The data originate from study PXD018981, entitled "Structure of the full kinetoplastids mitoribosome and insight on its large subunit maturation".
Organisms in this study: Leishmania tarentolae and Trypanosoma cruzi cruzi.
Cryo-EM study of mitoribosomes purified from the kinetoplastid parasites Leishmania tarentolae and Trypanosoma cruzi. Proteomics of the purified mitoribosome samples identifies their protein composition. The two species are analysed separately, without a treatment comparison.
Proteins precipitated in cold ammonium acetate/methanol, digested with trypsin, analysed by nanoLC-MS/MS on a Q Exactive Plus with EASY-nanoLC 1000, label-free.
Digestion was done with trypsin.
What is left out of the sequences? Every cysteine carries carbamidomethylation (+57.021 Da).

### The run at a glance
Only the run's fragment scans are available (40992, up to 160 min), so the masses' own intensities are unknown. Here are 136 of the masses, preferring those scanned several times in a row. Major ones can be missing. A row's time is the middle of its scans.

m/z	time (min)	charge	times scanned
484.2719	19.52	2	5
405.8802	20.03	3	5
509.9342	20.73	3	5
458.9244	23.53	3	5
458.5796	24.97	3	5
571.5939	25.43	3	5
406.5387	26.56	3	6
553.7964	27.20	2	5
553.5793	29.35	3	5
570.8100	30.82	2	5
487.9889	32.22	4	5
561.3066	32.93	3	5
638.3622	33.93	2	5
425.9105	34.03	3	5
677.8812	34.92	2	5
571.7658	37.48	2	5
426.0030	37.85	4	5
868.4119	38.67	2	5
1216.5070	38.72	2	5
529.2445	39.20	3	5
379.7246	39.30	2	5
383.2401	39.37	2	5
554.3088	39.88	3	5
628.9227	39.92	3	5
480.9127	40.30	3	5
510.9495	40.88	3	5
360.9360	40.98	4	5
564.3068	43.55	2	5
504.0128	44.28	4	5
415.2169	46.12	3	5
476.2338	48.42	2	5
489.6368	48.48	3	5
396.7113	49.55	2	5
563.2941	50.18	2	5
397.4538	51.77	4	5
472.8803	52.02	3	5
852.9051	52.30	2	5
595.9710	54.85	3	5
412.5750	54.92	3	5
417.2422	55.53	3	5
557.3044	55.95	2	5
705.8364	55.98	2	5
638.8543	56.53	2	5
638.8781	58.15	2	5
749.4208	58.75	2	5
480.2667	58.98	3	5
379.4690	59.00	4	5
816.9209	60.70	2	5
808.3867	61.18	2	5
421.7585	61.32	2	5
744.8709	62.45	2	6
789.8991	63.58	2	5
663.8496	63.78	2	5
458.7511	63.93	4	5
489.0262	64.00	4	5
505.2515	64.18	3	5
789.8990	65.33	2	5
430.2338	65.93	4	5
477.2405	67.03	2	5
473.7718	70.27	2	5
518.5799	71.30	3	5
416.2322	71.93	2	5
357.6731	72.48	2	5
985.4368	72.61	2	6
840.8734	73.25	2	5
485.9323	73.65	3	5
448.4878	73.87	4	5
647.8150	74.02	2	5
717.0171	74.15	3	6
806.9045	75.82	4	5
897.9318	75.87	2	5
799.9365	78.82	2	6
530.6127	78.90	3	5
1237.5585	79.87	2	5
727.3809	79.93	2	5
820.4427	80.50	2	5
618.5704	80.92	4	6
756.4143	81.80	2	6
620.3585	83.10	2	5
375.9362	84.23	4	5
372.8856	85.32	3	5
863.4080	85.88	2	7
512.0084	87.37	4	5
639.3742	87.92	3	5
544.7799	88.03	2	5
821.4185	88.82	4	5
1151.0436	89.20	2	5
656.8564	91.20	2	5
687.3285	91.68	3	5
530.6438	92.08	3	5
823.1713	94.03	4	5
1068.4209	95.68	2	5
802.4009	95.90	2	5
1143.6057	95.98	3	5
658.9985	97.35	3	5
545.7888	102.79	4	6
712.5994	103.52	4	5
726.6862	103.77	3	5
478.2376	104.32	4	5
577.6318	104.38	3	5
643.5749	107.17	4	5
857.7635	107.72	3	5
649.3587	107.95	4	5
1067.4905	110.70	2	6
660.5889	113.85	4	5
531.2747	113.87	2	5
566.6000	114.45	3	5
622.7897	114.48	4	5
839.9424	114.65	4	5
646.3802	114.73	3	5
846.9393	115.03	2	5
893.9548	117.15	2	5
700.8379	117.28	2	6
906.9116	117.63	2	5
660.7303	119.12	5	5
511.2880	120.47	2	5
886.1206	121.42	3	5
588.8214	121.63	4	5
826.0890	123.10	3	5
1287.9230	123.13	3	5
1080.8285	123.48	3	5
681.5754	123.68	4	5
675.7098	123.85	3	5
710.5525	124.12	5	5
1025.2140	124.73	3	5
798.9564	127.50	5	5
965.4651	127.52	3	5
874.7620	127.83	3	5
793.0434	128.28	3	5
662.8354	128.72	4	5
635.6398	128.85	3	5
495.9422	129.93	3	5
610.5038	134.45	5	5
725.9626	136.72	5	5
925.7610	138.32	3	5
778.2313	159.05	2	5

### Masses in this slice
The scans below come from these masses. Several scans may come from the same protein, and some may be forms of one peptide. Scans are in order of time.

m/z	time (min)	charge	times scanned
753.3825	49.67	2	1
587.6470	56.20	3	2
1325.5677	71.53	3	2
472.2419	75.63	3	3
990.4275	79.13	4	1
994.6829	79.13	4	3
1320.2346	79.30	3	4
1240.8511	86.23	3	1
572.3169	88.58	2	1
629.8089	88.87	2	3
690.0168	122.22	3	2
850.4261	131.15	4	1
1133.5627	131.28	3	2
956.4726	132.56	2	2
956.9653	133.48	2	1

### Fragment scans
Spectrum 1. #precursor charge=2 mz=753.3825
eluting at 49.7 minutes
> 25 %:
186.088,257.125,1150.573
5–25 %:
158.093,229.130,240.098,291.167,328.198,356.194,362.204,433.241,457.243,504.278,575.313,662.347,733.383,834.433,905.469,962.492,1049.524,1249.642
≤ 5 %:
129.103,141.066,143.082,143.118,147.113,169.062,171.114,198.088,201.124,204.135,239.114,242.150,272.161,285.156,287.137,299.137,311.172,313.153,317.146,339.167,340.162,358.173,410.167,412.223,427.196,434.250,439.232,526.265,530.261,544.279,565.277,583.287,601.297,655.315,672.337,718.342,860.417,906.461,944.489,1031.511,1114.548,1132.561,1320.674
Fragment ions: y1 at 147.11, y2 at 204.14, y3 at 291.17, y4 at 362.20, y5 at 433.24, y6 at 504.28, y7 at 575.31, y8 at 662.35, y9 at 733.38, y10 at 834.43, y11 at 905.47, y12 at 962.49, y13 at 1049.52, y14 at 1150.57, y15 at 1249.64, y16 at 1320.67, b2 at 186.09, b3 at 257.13, b4 at 356.19, b5 at 457.24, b7 at 601.30, b8 at 672.34, y1-H2O at 129.10, y12-H2O at 944.49, y13-H2O at 1031.51, y14-H2O at 1132.56, b2-NH3 at 169.06, b3-H2O at 239.11, b3-NH3 at 240.10, b4-NH3 at 339.17, b5-H2O at 439.23, b6-H2O at 526.27, b7-H2O at 583.29, a2 at 158.09, a3 at 229.13, a4 at 328.20, internal AA at 143.08, internal AV-CO at 143.12, internal AV at 171.11, internal VT at 201.12, internal AAV at 242.15, internal AVT at 272.16, internal AAAA at 285.16, internal AASG at 287.14, internal TSGA at 317.15
Best candidate: NAAVTSGATASAAAASGK [0.99]
Protein: Uncharacterized protein (LtaPh_1513400, A0A640KIL4)

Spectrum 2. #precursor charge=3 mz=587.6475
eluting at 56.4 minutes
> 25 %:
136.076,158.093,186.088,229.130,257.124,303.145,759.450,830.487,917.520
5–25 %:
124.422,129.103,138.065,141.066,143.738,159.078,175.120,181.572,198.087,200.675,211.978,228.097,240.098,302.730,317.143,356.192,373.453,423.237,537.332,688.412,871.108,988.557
Relative to scan 1, this peptide measures about 255.17 Da heavier. Recurring here: scan 1's b2, b3 and b4. Shifted by that mass: that scan's y5 to 688.41 (y7 here), y6 to 759.45 (y8 here), y7 to 830.49 (y9 here), y8 to 917.52 (y10 here), y9 to 988.56 (y11 here).
Fragment ions: y1 at 175.12, y7 at 688.41, y8 at 759.45, y9 at 830.49, y10 at 917.52, y11 at 988.56, b2 at 186.09, b3 at 257.12, b4 at 356.19, b3-NH3 at 240.10, a2 at 158.09, a3 at 229.13, internal AS-H2O at 141.07, internal AS at 159.08
Best candidate: NAAVTSGATASAAAASGKVR [0.90]
Protein: Uncharacterized protein (LtaPh_1513400, A0A640KIL4)

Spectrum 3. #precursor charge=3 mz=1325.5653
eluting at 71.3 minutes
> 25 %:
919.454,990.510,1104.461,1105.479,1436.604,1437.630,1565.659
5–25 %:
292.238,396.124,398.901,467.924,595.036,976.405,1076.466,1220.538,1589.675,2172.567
Fragment ions: y9 at 919.45, y12 at 1220.54, y14 at 1436.60, y15 at 1565.66, b8 at 976.41, b10 at 1104.46, a10 at 1076.47
Best candidate: VREGEEM[Oxidation]EGAPQTSATTSETSGSAESEDDAGATDSEIAR [0.60]
Protein: Uncharacterized protein (LtaPh_1513400, A0A640KIL4), if the peptide is right

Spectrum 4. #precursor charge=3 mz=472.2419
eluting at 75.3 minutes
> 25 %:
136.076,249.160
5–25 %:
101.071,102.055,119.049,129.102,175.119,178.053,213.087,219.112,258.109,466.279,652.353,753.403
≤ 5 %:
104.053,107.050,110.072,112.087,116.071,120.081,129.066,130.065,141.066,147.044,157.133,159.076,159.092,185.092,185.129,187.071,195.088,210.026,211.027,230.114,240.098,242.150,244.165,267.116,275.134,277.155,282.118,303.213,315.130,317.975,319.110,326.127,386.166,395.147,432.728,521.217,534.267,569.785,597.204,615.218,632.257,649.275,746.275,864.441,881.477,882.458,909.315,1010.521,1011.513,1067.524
Fragment ions: y1 at 175.12, y2 at 303.21, y3 at 466.28, y4 at 652.35, y5 at 753.40, y8 at 1067.52, y8^2 at 534.27, y9^2 at 569.79, b2 at 277.16, y6-NH3 at 864.44, a2 at 249.16, internal AG at 129.07, internal LA-CO at 157.13, internal GE-CO at 159.08, internal LA at 185.13, internal GE at 187.07, internal QT at 230.11, internal EQ-H2O at 240.10, internal LAG at 242.15, internal EQ at 258.11, internal GEQ at 315.13, internal AGEQ at 386.17, Q immonium at 101.07, E immonium at 102.06, R-NH3 immonium at 112.09, Y immonium at 136.08, W immonium at 159.09
Best candidate: YLAGEQTWYKR [0.99]
Protein: Uncharacterized protein (LtaPh_1513400, A0A640KIL4)

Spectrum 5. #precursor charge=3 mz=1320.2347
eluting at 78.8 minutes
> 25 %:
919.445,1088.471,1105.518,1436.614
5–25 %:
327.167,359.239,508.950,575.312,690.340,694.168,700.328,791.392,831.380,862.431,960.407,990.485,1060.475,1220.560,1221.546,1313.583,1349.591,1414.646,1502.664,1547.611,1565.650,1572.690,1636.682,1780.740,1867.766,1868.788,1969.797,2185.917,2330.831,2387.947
Fragment ions: y3 at 359.24, y5 at 575.31, y6 at 690.34, y7 at 791.39, y8 at 862.43, y9 at 919.45, y10 at 990.49, y11 at 1105.52, y12 at 1220.56, y13 at 1349.59, y14 at 1436.61, y15 at 1565.65, y16 at 1636.68, y18 at 1780.74, y19 at 1867.77, b6 at 700.33, b7 at 831.38, b8 at 960.41, b10 at 1088.47, b12 at 1313.58, b13 at 1414.65, b15 at 1572.69, a10 at 1060.48, internal PQT at 327.17
Best candidate: VREGEEMEGAPQTSATTSETSGSAESEDDAGATDSEIAR [0.99]
Protein: Uncharacterized protein (LtaPh_1513400, A0A640KIL4)

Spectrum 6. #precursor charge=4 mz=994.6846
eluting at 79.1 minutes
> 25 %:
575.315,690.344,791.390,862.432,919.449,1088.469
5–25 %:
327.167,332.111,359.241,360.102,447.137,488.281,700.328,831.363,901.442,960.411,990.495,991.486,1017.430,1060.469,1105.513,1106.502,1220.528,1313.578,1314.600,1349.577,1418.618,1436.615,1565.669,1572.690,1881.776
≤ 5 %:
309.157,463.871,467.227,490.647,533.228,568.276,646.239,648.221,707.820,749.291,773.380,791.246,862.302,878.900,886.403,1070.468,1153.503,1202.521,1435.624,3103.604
Fragment ions: y3 at 359.24, y4 at 488.28, y5 at 575.32, y6 at 690.34, y7 at 791.39, y8 at 862.43, y9 at 919.45, y10 at 990.50, y11 at 1105.51, y12 at 1220.53, y13 at 1349.58, y14 at 1436.62, y15 at 1565.67, b6 at 700.33, b7 at 831.36, b8 at 960.41, b9 at 1017.43, b10 at 1088.47, y7-H2O at 773.38, y9-H2O at 901.44, y12-H2O at 1202.52, y14-H2O at 1418.62, b10-H2O at 1070.47, a10 at 1060.47, internal SED at 332.11, internal EDD at 360.10, internal SEDD at 447.14
Best candidate: VREGEEMEGAP[Oxidation]QTSATTSETSGSAESEDDAGATDSEIAR as its M+1 isotope [0.90]
Protein: Uncharacterized protein (LtaPh_1513400, A0A640KIL4)

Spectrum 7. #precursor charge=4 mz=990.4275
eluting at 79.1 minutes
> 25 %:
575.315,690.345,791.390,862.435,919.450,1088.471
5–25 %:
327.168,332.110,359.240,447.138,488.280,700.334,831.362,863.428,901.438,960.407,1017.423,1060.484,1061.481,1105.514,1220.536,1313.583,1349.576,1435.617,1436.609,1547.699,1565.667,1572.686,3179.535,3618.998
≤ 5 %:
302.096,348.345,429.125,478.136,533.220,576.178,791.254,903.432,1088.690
Same neutral mass as scan 5, at another charge and at about the same time. Shared peaks include scan 5's y7, y8, y9, y11, y12, y13, y14 and y15.
Fragment ions: y3 at 359.24, y4 at 488.28, y5 at 575.32, y6 at 690.35, y7 at 791.39, y8 at 862.44, y9 at 919.45, y11 at 1105.51, y12 at 1220.54, y13 at 1349.58, y14 at 1436.61, y15 at 1565.67, b6 at 700.33, b7 at 831.36, b8 at 960.41, b9 at 1017.42, b10 at 1088.47, b12 at 1313.58, b15 at 1572.69, y9-H2O at 901.44, internal DDA at 302.10, internal PQT at 327.17, internal SED at 332.11, internal SEDD at 447.14
Best candidate: VREGEEMEGAPQTSATTSETSGSAESEDDAGATDSEIAR [0.99]
Protein: Uncharacterized protein (LtaPh_1513400, A0A640KIL4)

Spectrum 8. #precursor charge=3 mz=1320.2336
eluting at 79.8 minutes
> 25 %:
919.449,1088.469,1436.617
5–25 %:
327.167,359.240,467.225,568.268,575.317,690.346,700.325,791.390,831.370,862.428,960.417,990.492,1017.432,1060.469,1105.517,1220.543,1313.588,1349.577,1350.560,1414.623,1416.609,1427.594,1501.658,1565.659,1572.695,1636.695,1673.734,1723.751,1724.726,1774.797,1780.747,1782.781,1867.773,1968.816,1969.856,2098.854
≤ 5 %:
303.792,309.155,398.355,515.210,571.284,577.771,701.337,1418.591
The same neutral mass as scan 7, at another charge. Recurring here: that scan's y7, y8, y9, y11, y12, y13, y14 and y15.
Fragment ions: y3 at 359.24, y5 at 575.32, y6 at 690.35, y7 at 791.39, y8 at 862.43, y9 at 919.45, y10 at 990.49, y11 at 1105.52, y12 at 1220.54, y13 at 1349.58, y14 at 1436.62, y15 at 1565.66, y16 at 1636.70, y18 at 1780.75, y19 at 1867.77, y20 at 1968.82, b5 at 571.28, b6 at 700.33, b7 at 831.37, b8 at 960.42, b9 at 1017.43, b10 at 1088.47, b12 at 1313.59, b13 at 1414.62, b14 at 1501.66, b15 at 1572.70, b16 at 1673.73, b17 at 1774.80, b28^2 at 1427.59, y14-H2O at 1418.59, a10 at 1060.47, internal PQT-H2O at 309.16, internal PQT at 327.17
Best candidate: VREGEEMEGAPQTSATTSETSGSAESEDDAGATDSEIAR [0.99]
Protein: Uncharacterized protein (LtaPh_1513400, A0A640KIL4)

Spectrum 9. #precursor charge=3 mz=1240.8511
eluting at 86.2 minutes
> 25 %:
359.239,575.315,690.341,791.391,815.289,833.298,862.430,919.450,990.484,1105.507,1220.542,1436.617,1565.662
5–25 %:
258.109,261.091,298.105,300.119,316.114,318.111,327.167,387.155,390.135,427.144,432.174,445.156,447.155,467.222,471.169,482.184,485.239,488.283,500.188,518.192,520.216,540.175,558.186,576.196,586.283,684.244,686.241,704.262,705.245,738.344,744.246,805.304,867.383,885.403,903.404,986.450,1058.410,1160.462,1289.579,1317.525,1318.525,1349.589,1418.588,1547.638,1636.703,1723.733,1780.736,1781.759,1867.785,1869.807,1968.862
Fragment ions: y3 at 359.24, y4 at 488.28, y5 at 575.32, y6 at 690.34, y7 at 791.39, y8 at 862.43, y9 at 919.45, y10 at 990.48, y11 at 1105.51, y12 at 1220.54, y13 at 1349.59, y14 at 1436.62, y15 at 1565.66, y16 at 1636.70, y17 at 1723.73, y18 at 1780.74, y19 at 1867.79, b3 at 316.11, b4 at 445.16, b5 at 576.20, b6 at 705.25, b8 at 833.30, y14-H2O at 1418.59, y15-H2O at 1547.64, b3-H2O at 298.11, b4-H2O at 427.14, b5-H2O at 558.19, b7-H2O at 744.25, b8-H2O at 815.29, a8 at 805.30, internal EGA at 258.11, internal EM at 261.09, internal MEG at 318.11, internal EEM at 390.14, internal GEEM at 447.16
Best candidate: EGEEMEGAP[Oxidation]QTSATTSETSGSAESEDDAGATDSEIAR as its M+1 isotope [0.90]
Protein: Uncharacterized protein (LtaPh_1513400, A0A640KIL4)

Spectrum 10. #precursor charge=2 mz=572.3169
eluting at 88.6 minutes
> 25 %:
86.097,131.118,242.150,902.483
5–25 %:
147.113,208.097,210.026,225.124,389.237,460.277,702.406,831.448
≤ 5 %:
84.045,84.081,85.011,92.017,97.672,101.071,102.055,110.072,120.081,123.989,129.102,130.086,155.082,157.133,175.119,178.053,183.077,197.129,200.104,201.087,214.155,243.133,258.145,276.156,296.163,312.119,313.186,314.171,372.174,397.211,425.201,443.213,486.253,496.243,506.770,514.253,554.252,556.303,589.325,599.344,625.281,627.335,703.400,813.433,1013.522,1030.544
Fragment ions: y1 at 147.11, y2 at 276.16, y3 at 389.24, y4 at 460.28, y5 at 589.33, y6 at 702.41, y7 at 831.45, y8 at 902.48, y9 at 1030.54, b2 at 242.15, b3 at 313.19, y1-H2O at 129.10, y1-NH3 at 130.09, y2-H2O at 258.15, y7-H2O at 813.43, y9-NH3 at 1013.52, y9-H2O^2 at 506.77, b2-NH3 at 225.12, b3-NH3 at 296.16, b4-NH3 at 425.20, a2 at 214.16, internal AE-H2O at 183.08, internal QA at 200.10, internal AE at 201.09, internal EL at 243.13, internal AEL at 314.17, internal ELE at 372.17, internal AELE at 443.21, E-H2O immonium at 84.05, K-NH3 immonium at 84.08, L/I immonium at 86.10, Q immonium at 101.07, E immonium at 102.06
Best candidate: LQAELEALEK [0.99]
Protein: Uncharacterized protein (LtaPh_1513400, A0A640KIL4)

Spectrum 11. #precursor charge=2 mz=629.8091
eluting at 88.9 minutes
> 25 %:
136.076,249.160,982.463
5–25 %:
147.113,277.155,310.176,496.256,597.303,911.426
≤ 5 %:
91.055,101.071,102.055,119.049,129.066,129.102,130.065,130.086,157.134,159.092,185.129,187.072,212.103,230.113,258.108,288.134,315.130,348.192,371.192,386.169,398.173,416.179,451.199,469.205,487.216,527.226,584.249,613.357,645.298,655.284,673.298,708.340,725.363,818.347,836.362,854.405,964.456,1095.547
Against scan 4, this peptide measures about 156.10 Da lighter. The peaks in common include that scan's b2. Shifted by that mass: scan 4's y2 to 147.11 (y1 here), y3 to 310.18 (y2 here), y4 to 496.26 (y3 here), y5 to 597.30 (y4 here), y8 to 911.43 (y7 here).
Fragment ions: y1 at 147.11, y2 at 310.18, y3 at 496.26, y4 at 597.30, y5 at 725.36, y6 at 854.41, y7 at 911.43, y8 at 982.46, y9 at 1095.55, b2 at 277.16, b3 at 348.19, y1-H2O at 129.10, y1-NH3 at 130.09, y5-NH3 at 708.34, y8-H2O at 964.46, a2 at 249.16, internal AG at 129.07, internal LA-CO at 157.13, internal LA at 185.13, internal GE at 187.07, internal QT-H2O at 212.10, internal QT at 230.11, internal EQ at 258.11, internal TW at 288.13, internal GEQ at 315.13, internal LAGE at 371.19, internal AGEQ at 386.17, internal GEQT at 416.18, internal TWY at 451.20, Q immonium at 101.07, E immonium at 102.06, Y immonium at 136.08, W immonium at 159.09
Best candidate: YLAGEQTWYK [0.99]
Protein: Uncharacterized protein (LtaPh_1513400, A0A640KIL4)

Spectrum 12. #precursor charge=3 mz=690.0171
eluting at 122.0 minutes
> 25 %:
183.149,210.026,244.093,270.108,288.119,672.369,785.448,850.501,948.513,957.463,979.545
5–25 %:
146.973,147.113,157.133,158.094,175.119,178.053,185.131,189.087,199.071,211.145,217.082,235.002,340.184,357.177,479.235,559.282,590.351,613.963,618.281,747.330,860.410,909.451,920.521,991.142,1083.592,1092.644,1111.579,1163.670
Fragment ions: y1 at 175.12, y5 at 618.28, y6 at 747.33, y7 at 860.41, y8 at 957.46, y8^2 at 479.24, b5 at 559.28, b6 at 672.37, b7 at 785.45, b8 at 948.51, b9 at 1111.58, y1-NH3 at 158.09, a8 at 920.52, internal PL-CO at 183.15, internal ST at 189.09, internal PL at 211.15, internal EN at 244.09, internal PLE at 340.18
Best candidate: RSTVDLLYYPLEENAER [0.99]
Protein: Uncharacterized protein (LtaPh_1513400, A0A640KIL4)

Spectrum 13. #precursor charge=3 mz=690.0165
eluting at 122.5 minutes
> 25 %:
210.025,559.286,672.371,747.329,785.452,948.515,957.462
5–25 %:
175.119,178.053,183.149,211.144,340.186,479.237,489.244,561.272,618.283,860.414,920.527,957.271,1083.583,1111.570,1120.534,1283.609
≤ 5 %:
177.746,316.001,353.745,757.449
The same precursor as scan 12. Shared peaks include that scan's b8, b9, y1, y5, y6, y7, y8 and y8^2.
Fragment ions: y1 at 175.12, y4 at 489.24, y5 at 618.28, y6 at 747.33, y7 at 860.41, y8 at 957.46, y8^2 at 479.24, y9 at 1120.53, y10 at 1283.61, b5 at 559.29, b6 at 672.37, b7 at 785.45, b8 at 948.52, b9 at 1111.57, a8 at 920.53, a9 at 1083.58, internal PL-CO at 183.15, internal PL at 211.14, internal PLE at 340.19
Best candidate: RSTVDLLYYPLEENAER [0.99]
Protein: Uncharacterized protein (LtaPh_1513400, A0A640KIL4)

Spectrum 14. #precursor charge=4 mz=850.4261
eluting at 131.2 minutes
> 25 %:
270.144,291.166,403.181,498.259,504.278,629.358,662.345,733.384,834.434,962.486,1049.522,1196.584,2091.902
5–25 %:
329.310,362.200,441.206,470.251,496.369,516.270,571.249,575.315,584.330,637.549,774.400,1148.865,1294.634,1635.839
Compared with scan 1, this peptide measures about 1892.92 Da heavier. Shared peaks include that scan's y4, y6, y7, y8, y9, y10, y12 and y13.
Fragment ions: y3 at 291.17, y4 at 362.20, y6 at 504.28, y7 at 575.32, y8 at 662.35, y9 at 733.38, y10 at 834.43, y12 at 962.49, y13 at 1049.52, b4 at 403.18, b5 at 516.27, b6 at 629.36, b3-H2O at 270.14, b5-H2O at 498.26, b7-H2O at 774.40
Best candidate: STVDLLYYPLEENAERNAAVTSGATASAAAASGK [0.90]
Protein: Uncharacterized protein (LtaPh_1513400, A0A640KIL4)

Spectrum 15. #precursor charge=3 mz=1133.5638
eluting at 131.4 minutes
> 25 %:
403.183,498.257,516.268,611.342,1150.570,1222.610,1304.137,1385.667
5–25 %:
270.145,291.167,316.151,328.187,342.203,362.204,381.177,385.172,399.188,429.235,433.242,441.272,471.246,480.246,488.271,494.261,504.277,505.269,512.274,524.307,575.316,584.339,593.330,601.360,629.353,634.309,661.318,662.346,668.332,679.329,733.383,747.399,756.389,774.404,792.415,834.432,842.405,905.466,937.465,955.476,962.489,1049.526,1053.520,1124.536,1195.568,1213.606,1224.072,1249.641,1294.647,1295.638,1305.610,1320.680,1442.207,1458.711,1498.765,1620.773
Same neutral mass as scan 14, in a different charge state and at about the same time. Recurring here: that scan's y4, y6, y7, y8, y9, y10, y12 and y13.
Fragment ions: y3 at 291.17, y4 at 362.20, y5 at 433.24, y6 at 504.28, y7 at 575.32, y8 at 662.35, y9 at 733.38, y10 at 834.43, y11 at 905.47, y12 at 962.49, y13 at 1049.53, y14 at 1150.57, y15 at 1249.64, y16 at 1320.68, y26^2 at 1222.61, y27^2 at 1304.14, y28^2 at 1385.67, y29^2 at 1442.21, y30^2 at 1498.77, b4 at 403.18, b5 at 516.27, b6 at 629.35, b7 at 792.42, b8 at 955.48, b11 at 1294.65, y26-H2O^2 at 1213.61, b3-H2O at 270.15, b4-H2O at 385.17, b5-H2O at 498.26, b6-H2O at 611.34, b7-H2O at 774.40, b8-H2O at 937.47, a5 at 488.27, a6 at 601.36, internal TVD at 316.15, internal VDL at 328.19, internal DLL at 342.20, internal TVDL at 429.24, internal VDLL at 441.27, internal DLLY at 505.27
Best candidate: STVDLLYYPLEENAERNAAVTSGATASAAAASGK [0.99]
Protein: Uncharacterized protein (LtaPh_1513400, A0A640KIL4)

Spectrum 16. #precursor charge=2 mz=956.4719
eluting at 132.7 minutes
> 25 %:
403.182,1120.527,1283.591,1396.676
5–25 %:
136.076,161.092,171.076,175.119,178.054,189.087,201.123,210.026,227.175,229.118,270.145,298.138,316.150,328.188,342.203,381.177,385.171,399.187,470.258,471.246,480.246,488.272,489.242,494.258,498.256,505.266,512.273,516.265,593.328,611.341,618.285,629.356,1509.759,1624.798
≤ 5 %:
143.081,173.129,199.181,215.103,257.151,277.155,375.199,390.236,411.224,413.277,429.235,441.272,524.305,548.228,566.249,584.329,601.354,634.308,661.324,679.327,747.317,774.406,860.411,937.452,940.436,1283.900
Relative to scan 13, the neutral mass is about 156.10 Da lighter. Shared peaks include scan 13's y1, y4, y5, y7, y9 and y10. Shifted by that mass: scan 13's b5 to 403.18 (b4 here), b6 to 516.27 (b5 here), b7 to 629.36 (b6 here).
Fragment ions: y1 at 175.12, y3 at 375.20, y4 at 489.24, y5 at 618.29, y7 at 860.41, y9 at 1120.53, y10 at 1283.59, y11 at 1396.68, y12 at 1509.76, y13 at 1624.80, b2 at 189.09, b4 at 403.18, b5 at 516.27, b6 at 629.36, y8-NH3 at 940.44, b2-H2O at 171.08, b3-H2O at 270.15, b4-H2O at 385.17, b5-H2O at 498.26, b6-H2O at 611.34, b7-H2O at 774.41, a2 at 161.09, a5 at 488.27, a6 at 601.35, internal TV-CO at 173.13, internal LL-CO at 199.18, internal TV at 201.12, internal VD at 215.10, internal LL at 227.18, internal DL at 229.12, internal LY at 277.16, internal TVD-H2O at 298.14, internal TVD at 316.15, internal VDL at 328.19, internal DLL at 342.20, internal LLY at 390.24, internal TVDL at 429.24, internal VDLL at 441.27, internal DLLY at 505.27, Y immonium at 136.08
Best candidate: STVDLLYYPLEENAER [0.99]
Protein: Uncharacterized protein (LtaPh_1513400, A0A640KIL4)

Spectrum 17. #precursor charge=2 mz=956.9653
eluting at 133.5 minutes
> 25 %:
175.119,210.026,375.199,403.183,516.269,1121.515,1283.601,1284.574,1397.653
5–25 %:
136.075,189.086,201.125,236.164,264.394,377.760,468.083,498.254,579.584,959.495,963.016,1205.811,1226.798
Relative to scan 16, this peptide measures about 0.99 Da heavier. The peaks in common include scan 16's b2, b4, b5, y1 and y3. Moved by the same mass: that scan's y9 to 1121.52, y10 to 1284.57, y11 to 1397.65.
Fragment ions: y1 at 175.12, y3 at 375.20, y9 at 1121.52, y10 at 1284.57, y11 at 1397.65, b2 at 189.09, b4 at 403.18, b5 at 516.27, b5-H2O at 498.25, internal TV at 201.13, Y immonium at 136.08
Best candidate: STVDLLYYPLEEN[Deamidated]AER [0.85]
Protein: Uncharacterized protein (LtaPh_1513400, A0A640KIL4)

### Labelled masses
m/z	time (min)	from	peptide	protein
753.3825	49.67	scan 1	NAAVTSGATASAAAASGK	Uncharacterized protein (A0A640KIL4)
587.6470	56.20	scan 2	NAAVTSGATASAAAASGKVR	Uncharacterized protein (A0A640KIL4)
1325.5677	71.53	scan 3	VREGEEM[Oxidation]EGAPQTSATTSETSGSAESEDDAGATDSEIAR (uncertain)	Uncharacterized protein (A0A640KIL4), if the peptide is right
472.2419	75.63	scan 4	YLAGEQTWYKR	Uncharacterized protein (A0A640KIL4)
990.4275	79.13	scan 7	VREGEEMEGAPQTSATTSETSGSAESEDDAGATDSEIAR	Uncharacterized protein (A0A640KIL4)
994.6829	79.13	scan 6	VREGEEMEGAP[Oxidation]QTSATTSETSGSAESEDDAGATDSEIAR as its M+1 isotope	Uncharacterized protein (A0A640KIL4)
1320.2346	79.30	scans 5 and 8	VREGEEMEGAPQTSATTSETSGSAESEDDAGATDSEIAR	Uncharacterized protein (A0A640KIL4)
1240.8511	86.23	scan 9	EGEEMEGAP[Oxidation]QTSATTSETSGSAESEDDAGATDSEIAR as its M+1 isotope	Uncharacterized protein (A0A640KIL4)
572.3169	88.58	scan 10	LQAELEALEK	Uncharacterized protein (A0A640KIL4)
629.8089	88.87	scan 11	YLAGEQTWYK	Uncharacterized protein (A0A640KIL4)
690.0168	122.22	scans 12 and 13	RSTVDLLYYPLEENAER	Uncharacterized protein (A0A640KIL4)
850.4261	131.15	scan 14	STVDLLYYPLEENAERNAAVTSGATASAAAASGK	Uncharacterized protein (A0A640KIL4)
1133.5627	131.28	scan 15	STVDLLYYPLEENAERNAAVTSGATASAAAASGK	Uncharacterized protein (A0A640KIL4)
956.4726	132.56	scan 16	STVDLLYYPLEENAER	Uncharacterized protein (A0A640KIL4)
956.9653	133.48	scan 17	STVDLLYYPLEEN[Deamidated]AER	Uncharacterized protein (A0A640KIL4)

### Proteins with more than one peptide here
- Scans 1, 2, 4, 5, 6, 7, 8, 9, 10, 11, 12, 13, 14, 15, 16 and 17: 10 peptides of Uncharacterized protein (LtaPh_1513400, A0A640KIL4). These scans cover residues 189-282 of its 295 residues. Scan 3 may belong here too.